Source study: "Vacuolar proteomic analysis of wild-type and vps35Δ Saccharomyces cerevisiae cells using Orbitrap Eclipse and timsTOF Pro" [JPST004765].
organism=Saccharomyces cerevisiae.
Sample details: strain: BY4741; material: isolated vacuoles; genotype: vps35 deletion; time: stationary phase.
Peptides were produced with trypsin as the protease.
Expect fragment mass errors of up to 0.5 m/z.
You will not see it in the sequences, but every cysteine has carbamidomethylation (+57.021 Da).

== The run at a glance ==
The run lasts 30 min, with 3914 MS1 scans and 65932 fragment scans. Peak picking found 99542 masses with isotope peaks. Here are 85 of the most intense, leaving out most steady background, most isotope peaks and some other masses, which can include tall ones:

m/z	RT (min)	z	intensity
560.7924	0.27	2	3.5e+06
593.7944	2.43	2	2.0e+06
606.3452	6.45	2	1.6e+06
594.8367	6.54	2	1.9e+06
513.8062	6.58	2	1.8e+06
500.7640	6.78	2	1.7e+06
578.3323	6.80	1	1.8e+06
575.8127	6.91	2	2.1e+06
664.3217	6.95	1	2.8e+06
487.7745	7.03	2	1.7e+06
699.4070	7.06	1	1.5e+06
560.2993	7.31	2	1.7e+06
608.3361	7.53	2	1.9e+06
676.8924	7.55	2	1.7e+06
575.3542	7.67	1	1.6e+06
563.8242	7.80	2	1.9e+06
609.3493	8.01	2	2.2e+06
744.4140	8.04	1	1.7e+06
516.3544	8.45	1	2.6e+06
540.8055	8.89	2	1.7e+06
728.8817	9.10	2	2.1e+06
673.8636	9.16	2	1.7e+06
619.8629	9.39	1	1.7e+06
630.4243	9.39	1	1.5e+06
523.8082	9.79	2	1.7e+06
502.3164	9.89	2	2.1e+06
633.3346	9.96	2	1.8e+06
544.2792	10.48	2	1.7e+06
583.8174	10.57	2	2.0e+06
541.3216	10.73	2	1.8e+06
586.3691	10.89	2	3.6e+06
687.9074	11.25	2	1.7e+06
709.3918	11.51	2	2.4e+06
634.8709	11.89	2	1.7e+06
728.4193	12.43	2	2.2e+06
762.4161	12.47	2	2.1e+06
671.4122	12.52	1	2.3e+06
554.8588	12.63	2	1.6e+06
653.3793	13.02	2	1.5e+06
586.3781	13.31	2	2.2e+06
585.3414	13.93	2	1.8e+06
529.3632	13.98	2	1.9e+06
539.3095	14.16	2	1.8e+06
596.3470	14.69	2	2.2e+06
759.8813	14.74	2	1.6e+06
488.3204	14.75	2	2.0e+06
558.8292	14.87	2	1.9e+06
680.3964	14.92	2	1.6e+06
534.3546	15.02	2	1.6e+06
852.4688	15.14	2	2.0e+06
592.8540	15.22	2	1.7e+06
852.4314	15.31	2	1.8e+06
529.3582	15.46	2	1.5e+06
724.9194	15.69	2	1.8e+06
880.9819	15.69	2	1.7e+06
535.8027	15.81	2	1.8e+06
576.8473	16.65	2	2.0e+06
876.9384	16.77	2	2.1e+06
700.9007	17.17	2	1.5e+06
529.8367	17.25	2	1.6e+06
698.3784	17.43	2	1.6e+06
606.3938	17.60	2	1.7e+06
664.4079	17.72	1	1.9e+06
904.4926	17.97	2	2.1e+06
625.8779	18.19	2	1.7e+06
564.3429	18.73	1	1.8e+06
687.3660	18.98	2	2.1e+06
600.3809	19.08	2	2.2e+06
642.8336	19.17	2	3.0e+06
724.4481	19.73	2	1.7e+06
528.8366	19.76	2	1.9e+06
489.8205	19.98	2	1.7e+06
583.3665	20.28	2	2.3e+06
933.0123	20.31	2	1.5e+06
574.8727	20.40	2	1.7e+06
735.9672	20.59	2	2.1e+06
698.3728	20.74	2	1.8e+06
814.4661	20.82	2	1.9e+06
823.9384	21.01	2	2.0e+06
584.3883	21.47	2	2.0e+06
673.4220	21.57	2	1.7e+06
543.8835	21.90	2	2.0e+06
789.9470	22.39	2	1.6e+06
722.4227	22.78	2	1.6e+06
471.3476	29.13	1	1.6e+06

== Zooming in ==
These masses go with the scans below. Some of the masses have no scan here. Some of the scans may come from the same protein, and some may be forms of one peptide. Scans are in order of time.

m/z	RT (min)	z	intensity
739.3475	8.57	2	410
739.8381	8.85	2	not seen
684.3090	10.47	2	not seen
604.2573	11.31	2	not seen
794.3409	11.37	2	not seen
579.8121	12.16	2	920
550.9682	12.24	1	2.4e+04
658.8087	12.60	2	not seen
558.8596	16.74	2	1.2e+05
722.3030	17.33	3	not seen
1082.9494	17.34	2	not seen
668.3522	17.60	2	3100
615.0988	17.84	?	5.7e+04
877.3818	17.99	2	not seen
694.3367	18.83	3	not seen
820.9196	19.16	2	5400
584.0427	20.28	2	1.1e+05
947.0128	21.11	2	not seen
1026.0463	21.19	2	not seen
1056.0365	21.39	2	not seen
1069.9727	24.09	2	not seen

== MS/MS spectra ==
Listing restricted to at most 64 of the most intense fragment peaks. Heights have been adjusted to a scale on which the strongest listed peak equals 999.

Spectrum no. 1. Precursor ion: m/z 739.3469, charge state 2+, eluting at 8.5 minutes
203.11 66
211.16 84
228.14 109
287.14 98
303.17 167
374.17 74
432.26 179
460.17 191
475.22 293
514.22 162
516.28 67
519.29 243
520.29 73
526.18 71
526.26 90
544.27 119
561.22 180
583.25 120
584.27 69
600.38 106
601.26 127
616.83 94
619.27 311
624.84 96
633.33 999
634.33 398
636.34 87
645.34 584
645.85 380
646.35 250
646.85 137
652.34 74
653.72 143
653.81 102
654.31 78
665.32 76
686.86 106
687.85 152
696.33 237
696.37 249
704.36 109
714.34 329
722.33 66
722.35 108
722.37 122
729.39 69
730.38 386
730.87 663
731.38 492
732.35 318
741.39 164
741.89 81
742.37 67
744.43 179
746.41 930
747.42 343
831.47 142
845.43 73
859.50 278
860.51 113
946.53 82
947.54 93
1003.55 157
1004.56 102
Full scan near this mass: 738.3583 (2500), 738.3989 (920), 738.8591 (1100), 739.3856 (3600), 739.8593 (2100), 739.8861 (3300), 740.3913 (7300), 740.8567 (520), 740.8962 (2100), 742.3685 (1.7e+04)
Peptide: STGGGDGSIINSNGNK
Conf.: 99%
From: Inositolphosphotransferase 1 (IPT1, P38954)
Annotation:
  228.14 b(3)-18
  303.17 b(4)
  432.26 y(4)
  475.22 b(6)
  514.22 b(7)-18
  519.29 y(5)
  520.29 y(5) isotope
  601.26 b(8)-18
  616.83 y(13)(2+)
  619.27 b(8)
  633.33 y(6)
  634.33 y(6) isotope
  645.34 y(14)(2+)
  704.36 a(9)
  714.34 b(9)-18
  729.39 y(7)-17
  730.38 prec-18(2+)
  746.41 y(7)
  747.42 y(7) isotope
  845.43 b(10)
  859.50 y(8)
  860.51 y(8) isotope
  946.53 y(9)
  1003.55 y(10)
  1004.56 y(10) isotope

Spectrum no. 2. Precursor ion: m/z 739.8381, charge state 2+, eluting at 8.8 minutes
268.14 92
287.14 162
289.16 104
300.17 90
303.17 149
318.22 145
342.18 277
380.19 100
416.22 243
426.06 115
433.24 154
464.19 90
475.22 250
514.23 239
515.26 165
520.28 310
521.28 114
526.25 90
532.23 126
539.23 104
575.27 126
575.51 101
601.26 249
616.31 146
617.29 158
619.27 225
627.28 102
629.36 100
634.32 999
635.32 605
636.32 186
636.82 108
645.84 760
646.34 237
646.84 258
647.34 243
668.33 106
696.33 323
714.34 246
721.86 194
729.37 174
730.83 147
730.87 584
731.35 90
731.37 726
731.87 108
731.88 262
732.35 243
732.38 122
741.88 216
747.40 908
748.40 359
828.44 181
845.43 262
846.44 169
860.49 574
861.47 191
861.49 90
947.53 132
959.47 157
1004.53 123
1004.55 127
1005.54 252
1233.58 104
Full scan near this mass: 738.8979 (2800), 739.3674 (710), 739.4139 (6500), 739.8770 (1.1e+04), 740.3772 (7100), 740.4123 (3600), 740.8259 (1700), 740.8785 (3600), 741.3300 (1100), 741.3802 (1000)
Relative to scan 1, this peptide measures about 0.98 Da heavier. The peaks in common include that scan's b(4), b(6), b(8), b(10) and y(14)(2+).
Peptide: STGGGDGSIINSN[Deamidated]GNK
Conf.: 90%
Not ruled out: STGGGDGSIINSNGN[Deamidated]K (prob. 5%)
From: Inositolphosphotransferase 1 (IPT1, P38954)
Annotation for the first candidate:
  300.17 y(3)-18
  303.17 b(4)
  318.22 y(3)
  342.18 b(5)-18
  416.22 y(4)-17
  433.24 y(4)
  475.22 b(6)
  514.23 b(7)-18
  520.28 y(5)
  521.28 y(5) isotope
  532.23 b(7)
  601.26 b(8)-18
  616.31 y(6)-18
  617.29 y(6)-17 or y(13)(2+)
  619.27 b(8)
  634.32 y(6)
  645.84 y(14)(2+)
  696.33 y(15)(2+)
  714.34 b(9)-18
  729.37 y(7)-18
  730.87 prec-18(2+)
  747.40 y(7)
  748.40 y(7) isotope
  845.43 b(10)
  846.44 b(10) isotope
  860.49 y(8)
  861.47 y(8) isotope
  947.53 y(9)
  959.47 b(11)
  1004.55 y(10)
  1233.58 y(13)

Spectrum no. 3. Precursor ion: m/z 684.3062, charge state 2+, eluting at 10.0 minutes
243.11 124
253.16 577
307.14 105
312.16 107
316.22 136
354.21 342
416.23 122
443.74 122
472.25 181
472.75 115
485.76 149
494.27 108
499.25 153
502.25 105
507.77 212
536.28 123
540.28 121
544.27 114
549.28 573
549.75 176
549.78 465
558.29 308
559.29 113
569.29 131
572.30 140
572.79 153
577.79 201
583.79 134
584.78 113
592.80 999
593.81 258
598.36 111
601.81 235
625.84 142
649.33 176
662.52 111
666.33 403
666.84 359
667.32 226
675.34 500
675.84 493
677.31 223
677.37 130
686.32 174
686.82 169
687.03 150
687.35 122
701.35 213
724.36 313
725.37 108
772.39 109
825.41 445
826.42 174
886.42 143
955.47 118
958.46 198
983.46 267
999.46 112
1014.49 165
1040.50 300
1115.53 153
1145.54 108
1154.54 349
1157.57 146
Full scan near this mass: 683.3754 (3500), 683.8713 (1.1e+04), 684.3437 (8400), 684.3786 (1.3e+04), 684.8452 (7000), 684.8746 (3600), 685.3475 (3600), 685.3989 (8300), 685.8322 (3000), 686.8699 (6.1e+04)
Peptide: VGKGDDEANGATSF
Conf.: 99%
From: Large ribosomal subunit protein uL3 (RPL3, P14126)
Annotation:
  253.16 y(2)
  354.21 y(3)
  544.27 a(6)
  558.29 b(12)(2+)
  572.30 b(6)
  649.33 y(7)-18
  667.32 y(7)
  675.34 prec-18(2+)
  701.35 b(7)
  772.39 b(8)
  886.42 b(9)
  1014.49 b(11)
  1115.53 b(12)

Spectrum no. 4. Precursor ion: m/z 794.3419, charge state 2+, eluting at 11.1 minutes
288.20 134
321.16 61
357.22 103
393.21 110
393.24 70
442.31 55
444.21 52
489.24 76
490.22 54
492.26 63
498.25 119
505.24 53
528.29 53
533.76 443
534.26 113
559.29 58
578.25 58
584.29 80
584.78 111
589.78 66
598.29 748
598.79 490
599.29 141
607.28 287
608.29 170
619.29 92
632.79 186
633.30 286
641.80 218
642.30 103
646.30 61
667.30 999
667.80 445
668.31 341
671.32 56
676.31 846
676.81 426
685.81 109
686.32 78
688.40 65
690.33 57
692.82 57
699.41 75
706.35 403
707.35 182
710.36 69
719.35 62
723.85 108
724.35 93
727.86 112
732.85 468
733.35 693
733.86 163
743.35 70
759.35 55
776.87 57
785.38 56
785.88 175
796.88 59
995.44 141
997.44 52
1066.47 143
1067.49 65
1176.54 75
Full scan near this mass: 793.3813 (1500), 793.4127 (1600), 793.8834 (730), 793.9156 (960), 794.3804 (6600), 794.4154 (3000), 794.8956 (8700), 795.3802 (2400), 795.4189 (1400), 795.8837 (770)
Peptide: RDGYDVSSDAESSIS
Conf.: 99%
From: Glycerol-3-phosphate O-acyltransferase 2 (GPT2, P36148)
Annotation:
  288.20 y(3)-18
  393.21 y(4)
  492.26 b(4)
  498.25 b(9)(2+)
  533.76 b(10)(2+)
  598.29 b(11)(2+)
  607.28 b(5)
  641.80 b(12)(2+)
  688.40 b(6)-18
  690.33 y(7)-18
  706.35 b(6)
  707.35 b(6) isotope
  785.38 prec-18(2+)
  995.44 b(9)
  1066.47 b(10)
  1067.49 b(10) isotope

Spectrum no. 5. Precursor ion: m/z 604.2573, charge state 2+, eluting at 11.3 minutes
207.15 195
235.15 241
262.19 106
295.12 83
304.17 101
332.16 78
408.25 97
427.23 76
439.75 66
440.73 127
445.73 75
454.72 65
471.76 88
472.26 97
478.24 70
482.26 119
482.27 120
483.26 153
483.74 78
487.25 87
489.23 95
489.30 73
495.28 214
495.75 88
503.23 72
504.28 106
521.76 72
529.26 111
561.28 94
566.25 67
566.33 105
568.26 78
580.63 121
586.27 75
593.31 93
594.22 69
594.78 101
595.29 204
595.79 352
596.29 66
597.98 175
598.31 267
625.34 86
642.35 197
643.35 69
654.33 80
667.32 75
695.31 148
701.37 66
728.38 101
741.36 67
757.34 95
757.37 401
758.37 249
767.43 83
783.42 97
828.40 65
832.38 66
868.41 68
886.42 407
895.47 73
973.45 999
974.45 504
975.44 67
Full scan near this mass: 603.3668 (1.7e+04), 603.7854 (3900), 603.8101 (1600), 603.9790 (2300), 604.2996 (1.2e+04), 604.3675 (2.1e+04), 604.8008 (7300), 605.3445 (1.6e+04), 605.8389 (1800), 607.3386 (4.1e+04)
Peptide: SFSEDFSSSSK
Conf.: 99%
From: Congo red hypersensitive protein 1 (CRH1, P53301)
Annotation:
  207.15 a(2)
  235.15 b(2)
  304.17 b(3)-18 or y(3)-17
  408.25 y(4)
  487.25 y(9)(2+)
  495.28 y(5)
  566.33 b(5)
  595.29 prec-18(2+)
  625.34 y(6)-17
  642.35 y(6)
  643.35 y(6) isotope
  695.31 b(6)-18
  757.37 y(7)
  758.37 y(7) isotope
  868.41 y(8)-18
  886.42 y(8)
  973.45 y(9)

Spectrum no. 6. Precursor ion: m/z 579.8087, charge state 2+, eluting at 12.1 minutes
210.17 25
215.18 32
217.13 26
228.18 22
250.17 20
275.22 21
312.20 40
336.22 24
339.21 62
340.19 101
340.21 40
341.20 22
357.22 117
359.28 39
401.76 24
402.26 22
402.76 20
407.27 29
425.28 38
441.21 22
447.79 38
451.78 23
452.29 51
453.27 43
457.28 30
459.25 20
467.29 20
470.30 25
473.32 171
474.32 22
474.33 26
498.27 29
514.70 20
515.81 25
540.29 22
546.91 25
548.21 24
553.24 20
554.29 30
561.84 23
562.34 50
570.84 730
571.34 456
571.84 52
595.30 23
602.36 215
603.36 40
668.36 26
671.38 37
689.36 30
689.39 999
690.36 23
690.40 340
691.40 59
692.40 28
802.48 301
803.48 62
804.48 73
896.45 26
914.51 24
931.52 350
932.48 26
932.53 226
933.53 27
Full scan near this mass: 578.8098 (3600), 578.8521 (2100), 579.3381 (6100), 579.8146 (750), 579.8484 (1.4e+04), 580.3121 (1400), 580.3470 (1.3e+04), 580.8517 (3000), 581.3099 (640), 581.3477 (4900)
Peptide: QVEISENIAR
Conf.: 99%
From: Protein IVY1 (IVY1, Q04934)
Annotation:
  210.17 b(2)-18
  339.21 b(3)-18
  340.19 b(3)-17
  357.22 b(3)
  359.28 y(3)
  452.29 b(4)-18
  470.30 b(4)
  473.32 y(4)
  474.32 y(4) isotope
  540.29 b(5)-17
  570.84 prec-18(2+)
  602.36 y(5)
  603.36 y(5) isotope
  668.36 b(6)-18
  671.38 y(6)-18
  689.39 y(6)
  690.36 y(6) isotope
  802.48 y(7)
  803.48 y(7) isotope
  896.45 b(8)-17
  914.51 y(8)-17
  931.52 y(8)
  932.48 y(8) isotope

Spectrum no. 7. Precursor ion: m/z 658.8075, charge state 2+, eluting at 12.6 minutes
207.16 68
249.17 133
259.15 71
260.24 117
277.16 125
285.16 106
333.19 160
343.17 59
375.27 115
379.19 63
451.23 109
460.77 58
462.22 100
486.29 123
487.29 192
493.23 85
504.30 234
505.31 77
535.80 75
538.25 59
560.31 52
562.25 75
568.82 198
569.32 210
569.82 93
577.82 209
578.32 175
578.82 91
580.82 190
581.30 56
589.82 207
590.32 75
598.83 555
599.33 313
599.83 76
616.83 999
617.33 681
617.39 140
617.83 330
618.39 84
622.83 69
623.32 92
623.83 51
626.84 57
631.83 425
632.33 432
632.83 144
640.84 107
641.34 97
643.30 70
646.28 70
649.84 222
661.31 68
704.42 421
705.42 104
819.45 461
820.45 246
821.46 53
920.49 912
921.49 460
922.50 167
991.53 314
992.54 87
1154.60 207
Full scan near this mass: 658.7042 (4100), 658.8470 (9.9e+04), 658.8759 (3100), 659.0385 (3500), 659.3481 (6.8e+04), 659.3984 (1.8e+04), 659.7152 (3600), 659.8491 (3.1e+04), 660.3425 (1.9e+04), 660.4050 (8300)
Peptide: not identified

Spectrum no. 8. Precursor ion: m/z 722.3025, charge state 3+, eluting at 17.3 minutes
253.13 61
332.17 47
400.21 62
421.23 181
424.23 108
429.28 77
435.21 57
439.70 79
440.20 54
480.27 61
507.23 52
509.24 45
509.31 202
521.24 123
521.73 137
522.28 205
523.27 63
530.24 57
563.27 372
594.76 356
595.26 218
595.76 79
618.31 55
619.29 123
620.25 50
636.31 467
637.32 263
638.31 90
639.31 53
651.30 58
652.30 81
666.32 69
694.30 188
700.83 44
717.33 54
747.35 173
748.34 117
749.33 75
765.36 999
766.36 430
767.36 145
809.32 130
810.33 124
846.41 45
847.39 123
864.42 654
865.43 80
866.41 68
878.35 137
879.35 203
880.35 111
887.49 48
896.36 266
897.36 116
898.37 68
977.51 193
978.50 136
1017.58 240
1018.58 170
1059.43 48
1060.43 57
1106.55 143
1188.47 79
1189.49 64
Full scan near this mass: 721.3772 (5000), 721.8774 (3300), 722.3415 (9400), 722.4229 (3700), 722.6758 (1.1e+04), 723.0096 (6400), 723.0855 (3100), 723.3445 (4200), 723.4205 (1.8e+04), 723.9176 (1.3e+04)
Peptide: HDFYMDSYELVENTCNK
Conf.: 99%
From: Protein IVY1 (IVY1, Q04934)
Annotation:
  253.13 b(2)
  400.21 b(3)
  421.23 y(3)
  480.27 y(8)-18(2+)
  521.24 b(8)-18(2+)
  522.28 y(4)
  523.27 y(4) isotope
  530.24 b(8)(2+)
  563.27 b(4)
  594.76 b(9)(2+)
  618.31 y(5)-18
  619.29 y(5)-17
  620.25 y(5)-17 isotope
  636.31 y(5)
  651.30 b(10)(2+)
  666.32 a(5)
  694.30 b(5)
  700.83 b(11)(2+)
  747.35 y(6)-18
  765.36 y(6)
  766.36 y(6) isotope
  809.32 b(6)
  846.41 y(7)-18
  847.39 y(7)-17
  864.42 y(7)
  865.43 y(7) isotope
  878.35 b(7)-18
  896.36 b(7)
  897.36 b(7) isotope
  977.51 y(8)
  978.50 y(8) isotope
  1059.43 b(8)
  1106.55 y(9)
  1188.47 b(9)
  1189.49 b(9) isotope

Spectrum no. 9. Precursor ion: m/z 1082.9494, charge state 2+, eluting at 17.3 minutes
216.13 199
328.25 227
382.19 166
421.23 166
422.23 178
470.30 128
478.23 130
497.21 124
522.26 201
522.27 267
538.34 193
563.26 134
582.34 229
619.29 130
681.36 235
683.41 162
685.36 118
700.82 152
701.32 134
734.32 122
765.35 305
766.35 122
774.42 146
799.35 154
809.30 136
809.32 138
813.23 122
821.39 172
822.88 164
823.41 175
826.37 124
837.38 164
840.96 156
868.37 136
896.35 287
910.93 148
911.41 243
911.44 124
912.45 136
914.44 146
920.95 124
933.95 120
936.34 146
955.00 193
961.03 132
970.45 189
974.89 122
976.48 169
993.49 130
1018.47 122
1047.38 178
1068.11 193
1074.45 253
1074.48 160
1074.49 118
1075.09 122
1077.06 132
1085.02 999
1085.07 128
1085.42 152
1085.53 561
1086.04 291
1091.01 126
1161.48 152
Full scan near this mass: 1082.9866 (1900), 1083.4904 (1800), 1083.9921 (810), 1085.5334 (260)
The same neutral mass as scan 8, in a different charge state and at about the same time. Shared peaks include that scan's b(4), b(6), b(7), y(3), y(4) and y(6).
Peptide: HDFYMDSYELVENTCNK
Conf.: 90%
From: Protein IVY1 (IVY1, Q04934)
Annotation:
  382.19 b(3)-18
  421.23 y(3)
  522.27 y(4)
  563.26 b(4)
  619.29 y(5)-17
  765.35 y(6)
  766.35 y(6) isotope
  809.32 b(6)
  868.37 a(7)
  896.35 b(7)

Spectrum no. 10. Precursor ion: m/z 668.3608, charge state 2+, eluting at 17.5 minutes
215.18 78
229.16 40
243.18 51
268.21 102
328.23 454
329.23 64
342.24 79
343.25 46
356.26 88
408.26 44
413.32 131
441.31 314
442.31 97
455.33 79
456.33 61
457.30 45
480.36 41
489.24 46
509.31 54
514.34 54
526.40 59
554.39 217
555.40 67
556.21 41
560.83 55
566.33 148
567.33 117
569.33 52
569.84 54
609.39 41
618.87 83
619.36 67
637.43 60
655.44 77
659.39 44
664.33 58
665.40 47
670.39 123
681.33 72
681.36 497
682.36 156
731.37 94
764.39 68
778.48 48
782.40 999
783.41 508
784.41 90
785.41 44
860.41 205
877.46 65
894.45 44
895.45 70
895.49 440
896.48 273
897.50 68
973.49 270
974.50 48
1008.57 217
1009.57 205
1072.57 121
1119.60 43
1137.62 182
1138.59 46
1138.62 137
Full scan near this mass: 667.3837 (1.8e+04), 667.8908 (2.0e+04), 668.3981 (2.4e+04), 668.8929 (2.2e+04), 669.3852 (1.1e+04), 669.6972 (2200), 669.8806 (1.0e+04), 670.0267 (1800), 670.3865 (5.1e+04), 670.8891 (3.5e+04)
Peptide: VVELLTN[Deamidated]GTNFK
Conf.: 98%
From: Glycerol-3-phosphate O-acyltransferase 2 (GPT2, P36148)
Annotation:
  328.23 b(3)
  408.26 y(3)
  413.32 a(4)
  441.31 b(4)
  442.31 b(4) isotope
  509.31 y(4)
  526.40 a(5)
  554.39 b(5)
  555.40 b(5) isotope
  566.33 y(5)
  569.33 y(10)(2+)
  618.87 y(11)(2+)
  637.43 b(6)-18
  655.44 b(6)
  659.39 prec-18(2+)
  664.33 y(6)-17
  681.36 y(6)
  682.36 y(6) isotope
  764.39 y(7)-18
  782.40 y(7)
  783.41 y(7) isotope
  877.46 y(8)-18
  895.49 y(8)
  896.48 y(8) isotope
  1008.57 y(9)
  1119.60 y(10)-18
  1137.62 y(10)
  1138.59 y(10) isotope

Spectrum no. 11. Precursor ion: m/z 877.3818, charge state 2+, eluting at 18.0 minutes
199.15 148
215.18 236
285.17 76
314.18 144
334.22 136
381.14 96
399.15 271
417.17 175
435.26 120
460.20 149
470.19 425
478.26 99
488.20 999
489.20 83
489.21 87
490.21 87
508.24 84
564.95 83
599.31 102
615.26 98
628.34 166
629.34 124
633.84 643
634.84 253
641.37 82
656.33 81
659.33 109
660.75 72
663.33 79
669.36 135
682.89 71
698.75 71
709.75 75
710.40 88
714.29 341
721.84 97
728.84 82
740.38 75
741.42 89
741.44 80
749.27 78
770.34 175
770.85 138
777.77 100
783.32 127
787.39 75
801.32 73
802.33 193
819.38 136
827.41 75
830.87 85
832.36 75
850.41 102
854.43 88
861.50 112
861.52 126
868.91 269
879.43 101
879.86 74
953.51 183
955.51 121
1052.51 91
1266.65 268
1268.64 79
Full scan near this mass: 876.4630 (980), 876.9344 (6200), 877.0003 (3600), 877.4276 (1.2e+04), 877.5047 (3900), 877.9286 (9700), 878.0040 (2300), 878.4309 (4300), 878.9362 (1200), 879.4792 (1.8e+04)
Peptide: EGDDAPESPDIHFEPV
Conf.: 90%
From: Ran-specific GTPase-activating protein 1 (YRB1, P41920)
Annotation:
  215.18 y(2)
  285.17 b(3)-17
  399.15 b(4)-18
  417.17 b(4)
  460.20 a(5)
  470.19 b(5)-18
  488.20 b(5)
  489.20 b(5) isotope
  628.34 y(5)
  633.84 y(11)(2+)
  669.36 y(12)(2+)
  714.29 b(7)
  741.42 y(6)
  770.34 b(14)(2+)
  783.32 b(8)-18
  801.32 b(8)
  953.51 y(8)
  1266.65 y(11)

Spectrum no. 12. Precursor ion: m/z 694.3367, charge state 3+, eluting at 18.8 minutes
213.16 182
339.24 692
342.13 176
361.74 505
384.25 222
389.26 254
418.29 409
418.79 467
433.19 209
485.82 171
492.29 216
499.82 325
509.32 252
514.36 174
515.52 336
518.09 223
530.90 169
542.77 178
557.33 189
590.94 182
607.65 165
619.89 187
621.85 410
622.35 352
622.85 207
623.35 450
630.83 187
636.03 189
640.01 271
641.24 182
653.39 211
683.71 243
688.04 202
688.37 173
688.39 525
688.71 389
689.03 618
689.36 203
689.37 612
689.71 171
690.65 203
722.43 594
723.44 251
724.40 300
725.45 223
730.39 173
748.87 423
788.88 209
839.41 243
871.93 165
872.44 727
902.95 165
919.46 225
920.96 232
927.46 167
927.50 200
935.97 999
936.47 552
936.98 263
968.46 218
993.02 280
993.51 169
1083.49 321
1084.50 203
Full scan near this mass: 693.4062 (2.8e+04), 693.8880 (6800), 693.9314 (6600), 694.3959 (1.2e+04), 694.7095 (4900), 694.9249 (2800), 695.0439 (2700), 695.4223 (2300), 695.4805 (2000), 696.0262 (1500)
Peptide: PLQFVHLYDEDTNFTNK
Conf.: 99%
From: Inositolphosphotransferase 1 (IPT1, P38954)
Annotation:
  339.24 b(3)
  361.74 b(6)(2+)
  418.29 b(7)(2+)
  492.29 y(4)-17
  499.82 b(8)(2+)
  509.32 y(4)
  557.33 b(9)(2+) or a(5)
  621.85 b(10)(2+)
  623.35 y(5)
  688.39 prec-18(3+)
  722.43 b(6)
  723.44 b(6) isotope
  724.40 y(6)
  748.87 y(12)(2+)
  839.41 y(7)
  871.93 y(14)(2+)
  935.97 y(15)(2+)
  968.46 y(8)
  1083.49 y(9)
  1084.50 y(9) isotope

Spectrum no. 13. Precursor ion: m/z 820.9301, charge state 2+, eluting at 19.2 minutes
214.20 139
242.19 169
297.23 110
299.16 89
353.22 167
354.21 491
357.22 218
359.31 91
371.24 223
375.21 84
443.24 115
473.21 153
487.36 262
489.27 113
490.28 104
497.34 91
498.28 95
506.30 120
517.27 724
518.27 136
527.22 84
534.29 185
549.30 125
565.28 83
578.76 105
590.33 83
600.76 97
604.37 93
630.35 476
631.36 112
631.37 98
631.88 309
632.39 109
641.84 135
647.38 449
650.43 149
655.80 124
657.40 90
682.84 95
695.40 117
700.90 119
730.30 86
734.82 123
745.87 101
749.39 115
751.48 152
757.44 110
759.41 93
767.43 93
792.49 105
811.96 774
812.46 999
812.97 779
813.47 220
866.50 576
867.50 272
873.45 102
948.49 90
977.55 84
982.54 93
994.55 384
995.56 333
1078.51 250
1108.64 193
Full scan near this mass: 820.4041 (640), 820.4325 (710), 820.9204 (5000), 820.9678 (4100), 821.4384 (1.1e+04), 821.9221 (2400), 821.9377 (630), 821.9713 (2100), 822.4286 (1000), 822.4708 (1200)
Peptide: QLEYLQDTYQVLK
Conf.: 99%
From: Factor arrest protein 3 (FAR3, P46671)
Annotation:
  214.20 a(2)
  242.19 b(2)
  353.22 b(3)-18
  354.21 b(3)-17
  359.31 y(3)
  371.24 b(3)
  487.36 y(4)
  506.30 a(4)
  517.27 b(4)-17
  518.27 b(4)-17 isotope
  534.29 b(4)
  630.35 b(5)-17
  631.36 b(5)-17 isotope
  647.38 b(5)
  650.43 y(5)
  751.48 y(6)
  757.44 b(6)-18
  811.96 prec-18(2+)
  866.50 y(7)
  867.50 y(7) isotope
  873.45 b(7)-17
  977.55 y(8)-17
  994.55 y(8)

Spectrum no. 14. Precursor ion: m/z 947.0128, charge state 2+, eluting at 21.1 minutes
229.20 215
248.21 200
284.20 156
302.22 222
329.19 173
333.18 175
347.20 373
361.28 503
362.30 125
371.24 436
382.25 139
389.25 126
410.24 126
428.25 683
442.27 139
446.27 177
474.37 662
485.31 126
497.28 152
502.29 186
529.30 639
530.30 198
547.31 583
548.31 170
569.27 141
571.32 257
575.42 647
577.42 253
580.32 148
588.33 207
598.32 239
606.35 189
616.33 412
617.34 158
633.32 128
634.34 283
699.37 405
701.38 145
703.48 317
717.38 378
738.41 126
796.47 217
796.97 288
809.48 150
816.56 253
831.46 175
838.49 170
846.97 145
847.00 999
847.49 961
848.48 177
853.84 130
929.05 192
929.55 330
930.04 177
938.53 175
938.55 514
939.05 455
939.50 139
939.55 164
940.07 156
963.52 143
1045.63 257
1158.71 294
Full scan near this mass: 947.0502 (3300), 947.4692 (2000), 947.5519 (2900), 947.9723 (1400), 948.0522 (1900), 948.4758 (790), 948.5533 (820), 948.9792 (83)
Peptide: SITSGTSTINDLQTLITK
Conf.: 99%
From: Protein IVY1 (IVY1, Q04934)
Annotation:
  248.21 y(2)
  284.20 b(3)-18
  302.22 b(3)
  361.28 y(3)
  362.30 y(3) isotope
  371.24 b(4)-18
  389.25 b(4)
  428.25 b(5)-18
  446.27 b(5)
  474.37 y(4)
  529.30 b(6)-18
  530.30 b(6)-18 isotope
  547.31 b(6)
  548.31 b(6) isotope
  575.42 y(5)
  606.35 a(7)
  616.33 b(7)-18
  617.34 b(7)-18 isotope
  634.34 b(7)
  703.48 y(6)
  717.38 b(8)-18
  796.47 y(15)(2+)
  816.56 y(7)
  847.00 y(16)(2+)
  1045.63 y(9)
  1158.71 y(10)

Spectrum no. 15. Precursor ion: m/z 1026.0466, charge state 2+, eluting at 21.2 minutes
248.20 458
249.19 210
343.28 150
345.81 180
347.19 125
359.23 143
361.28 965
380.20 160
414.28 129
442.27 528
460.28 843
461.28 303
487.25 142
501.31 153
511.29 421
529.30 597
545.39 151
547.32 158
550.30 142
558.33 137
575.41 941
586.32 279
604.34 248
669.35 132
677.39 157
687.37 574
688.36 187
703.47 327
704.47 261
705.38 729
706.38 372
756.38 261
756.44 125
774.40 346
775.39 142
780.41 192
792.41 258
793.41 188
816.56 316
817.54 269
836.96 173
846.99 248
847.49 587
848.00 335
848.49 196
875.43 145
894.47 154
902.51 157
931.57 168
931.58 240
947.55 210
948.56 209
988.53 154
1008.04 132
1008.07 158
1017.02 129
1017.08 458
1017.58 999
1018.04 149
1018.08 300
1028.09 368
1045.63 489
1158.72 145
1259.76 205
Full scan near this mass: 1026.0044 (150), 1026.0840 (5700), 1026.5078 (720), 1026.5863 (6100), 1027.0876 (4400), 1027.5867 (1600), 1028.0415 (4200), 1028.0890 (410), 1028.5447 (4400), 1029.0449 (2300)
Against scan 14, the neutral mass is about 158.07 Da heavier. Shared peaks include scan 14's y(2), y(3), y(5), y(6), y(7), y(9), y(10) and y(16)(2+). Shifted by that mass: scan 14's b(3) to 460.28 (b(5) here), b(4) to 547.32 (b(6) here), b(5) to 604.34 (b(7) here), b(6) to 705.38 (b(8) here), b(7) to 792.41 (b(9) here).
Peptide: ASSITSGTSTINDLQTLITK
Conf.: 99%
From: Protein IVY1 (IVY1, Q04934)
Annotation:
  248.20 y(2)
  343.28 y(3)-18
  359.23 b(4)
  361.28 y(3)
  442.27 b(5)-18
  460.28 b(5)
  461.28 b(5) isotope
  529.30 b(6)-18
  547.32 b(6)
  575.41 y(5)
  586.32 b(7)-18
  604.34 b(7)
  677.39 a(8)
  687.37 b(8)-18
  688.36 b(8)-18 isotope
  703.47 y(6)
  705.38 b(8)
  706.38 b(8) isotope
  774.40 b(9)-18
  775.39 b(9)-18 isotope
  792.41 b(9)
  816.56 y(7)
  846.99 y(16)(2+)
  875.43 b(10)-18
  931.58 y(8)
  988.53 b(11)-18
  1017.08 prec-18(2+)
  1045.63 y(9)
  1158.72 y(10)
  1259.76 y(11)

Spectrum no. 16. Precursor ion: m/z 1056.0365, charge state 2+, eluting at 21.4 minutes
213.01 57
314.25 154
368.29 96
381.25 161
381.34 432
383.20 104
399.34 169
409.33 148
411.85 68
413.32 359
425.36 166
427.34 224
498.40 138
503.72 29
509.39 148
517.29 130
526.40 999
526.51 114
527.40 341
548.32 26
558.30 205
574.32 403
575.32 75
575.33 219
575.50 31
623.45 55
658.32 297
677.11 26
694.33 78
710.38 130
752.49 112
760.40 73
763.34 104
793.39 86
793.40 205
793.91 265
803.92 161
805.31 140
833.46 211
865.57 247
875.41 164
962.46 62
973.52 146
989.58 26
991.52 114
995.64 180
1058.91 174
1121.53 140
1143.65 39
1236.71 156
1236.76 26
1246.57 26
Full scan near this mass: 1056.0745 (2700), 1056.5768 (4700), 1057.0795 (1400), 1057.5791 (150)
Peptide: VLTIVPELQNEDWPNESK
Conf.: 99%
From: Glyoxylate reductase 1 (GOR1, P53839)
Annotation:
  314.25 b(3)
  399.34 a(4)
  409.33 b(4)-18
  427.34 b(4)
  498.40 a(5)
  509.39 b(5)-17
  526.40 b(5)
  574.32 y(5)
  575.32 y(5) isotope
  623.45 b(6)
  752.49 b(7)
  760.40 y(6)
  793.40 y(13)(2+)
  865.57 b(8)
  875.41 y(7)
  1236.71 b(11)
  1246.57 y(10)

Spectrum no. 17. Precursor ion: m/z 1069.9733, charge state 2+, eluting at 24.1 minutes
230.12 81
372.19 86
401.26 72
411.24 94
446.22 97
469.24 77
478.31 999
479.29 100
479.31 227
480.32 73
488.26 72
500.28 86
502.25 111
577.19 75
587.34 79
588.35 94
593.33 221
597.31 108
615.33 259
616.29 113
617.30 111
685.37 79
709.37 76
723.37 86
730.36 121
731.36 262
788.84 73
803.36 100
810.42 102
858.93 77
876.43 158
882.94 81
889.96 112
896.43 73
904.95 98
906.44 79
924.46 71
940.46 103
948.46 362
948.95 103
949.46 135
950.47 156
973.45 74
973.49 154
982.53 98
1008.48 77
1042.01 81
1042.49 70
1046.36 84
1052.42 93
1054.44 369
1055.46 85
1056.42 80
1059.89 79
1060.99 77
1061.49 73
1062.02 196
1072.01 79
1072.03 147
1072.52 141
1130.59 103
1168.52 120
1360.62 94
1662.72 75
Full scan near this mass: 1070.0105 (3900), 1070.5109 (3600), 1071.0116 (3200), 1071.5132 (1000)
Peptide: GWSGGGLDELLCDADDPFSK
Conf.: 99%
From: Protein IVY1 (IVY1, Q04934)
Annotation:
  478.31 y(4)
  479.29 y(4) isotope
  502.25 b(6)
  587.34 a(7)
  593.33 y(5)
  597.31 b(7)-18
  615.33 b(7)
  616.29 b(7) isotope
  730.36 b(8)
  810.42 y(14)-18(2+)
  876.43 y(8)-18 or y(16)(2+)
  904.95 y(17)(2+)
  948.46 y(18)(2+)
  1054.44 y(9)
  1055.46 y(9) isotope
  1360.62 b(13)

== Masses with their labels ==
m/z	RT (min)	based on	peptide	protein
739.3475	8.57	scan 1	STGGGDGSIINSNGNK	IPT1
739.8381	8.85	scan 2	STGGGDGSIINSN[Deamidated]GNK (site uncertain)	IPT1
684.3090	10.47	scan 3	VGKGDDEANGATSF	RPL3
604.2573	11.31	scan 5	SFSEDFSSSSK	CRH1
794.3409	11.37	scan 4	RDGYDVSSDAESSIS	GPT2
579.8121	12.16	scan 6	QVEISENIAR	IVY1
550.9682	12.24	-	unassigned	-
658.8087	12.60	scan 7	unassigned	-
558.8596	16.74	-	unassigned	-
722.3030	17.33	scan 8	HDFYMDSYELVENTCNK	IVY1
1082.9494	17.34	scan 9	HDFYMDSYELVENTCNK	IVY1
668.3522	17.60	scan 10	VVELLTN[Deamidated]GTNFK	GPT2
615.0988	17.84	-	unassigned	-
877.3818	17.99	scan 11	EGDDAPESPDIHFEPV	YRB1
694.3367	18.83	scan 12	PLQFVHLYDEDTNFTNK	IPT1
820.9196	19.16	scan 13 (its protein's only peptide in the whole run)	QLEYLQDTYQVLK	FAR3 (rests on one peptide)
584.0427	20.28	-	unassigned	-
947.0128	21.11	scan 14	SITSGTSTINDLQTLITK	IVY1
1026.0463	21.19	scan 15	ASSITSGTSTINDLQTLITK	IVY1
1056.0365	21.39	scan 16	VLTIVPELQNEDWPNESK	GOR1
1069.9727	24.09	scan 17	GWSGGGLDELLCDADDPFSK	IVY1

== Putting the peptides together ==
- Scans 1, 2 and 12: 2 peptides of Inositolphosphotransferase 1 (IPT1, P38954). These scans cover residues 393-408 and 410-426 of its 527 residues.
- Scans 4 and 10: 2 peptides of Glycerol-3-phosphate O-acyltransferase 2 (GPT2, P36148). These scans cover residues 220-231 and 625-639 of its 743 residues.
- Scans 6, 8, 9, 14, 15 and 17: 5 peptides of Protein IVY1 (IVY1, Q04934). These scans cover residues 83-102, 255-271, 283-292 and 294-313 of its 453 residues.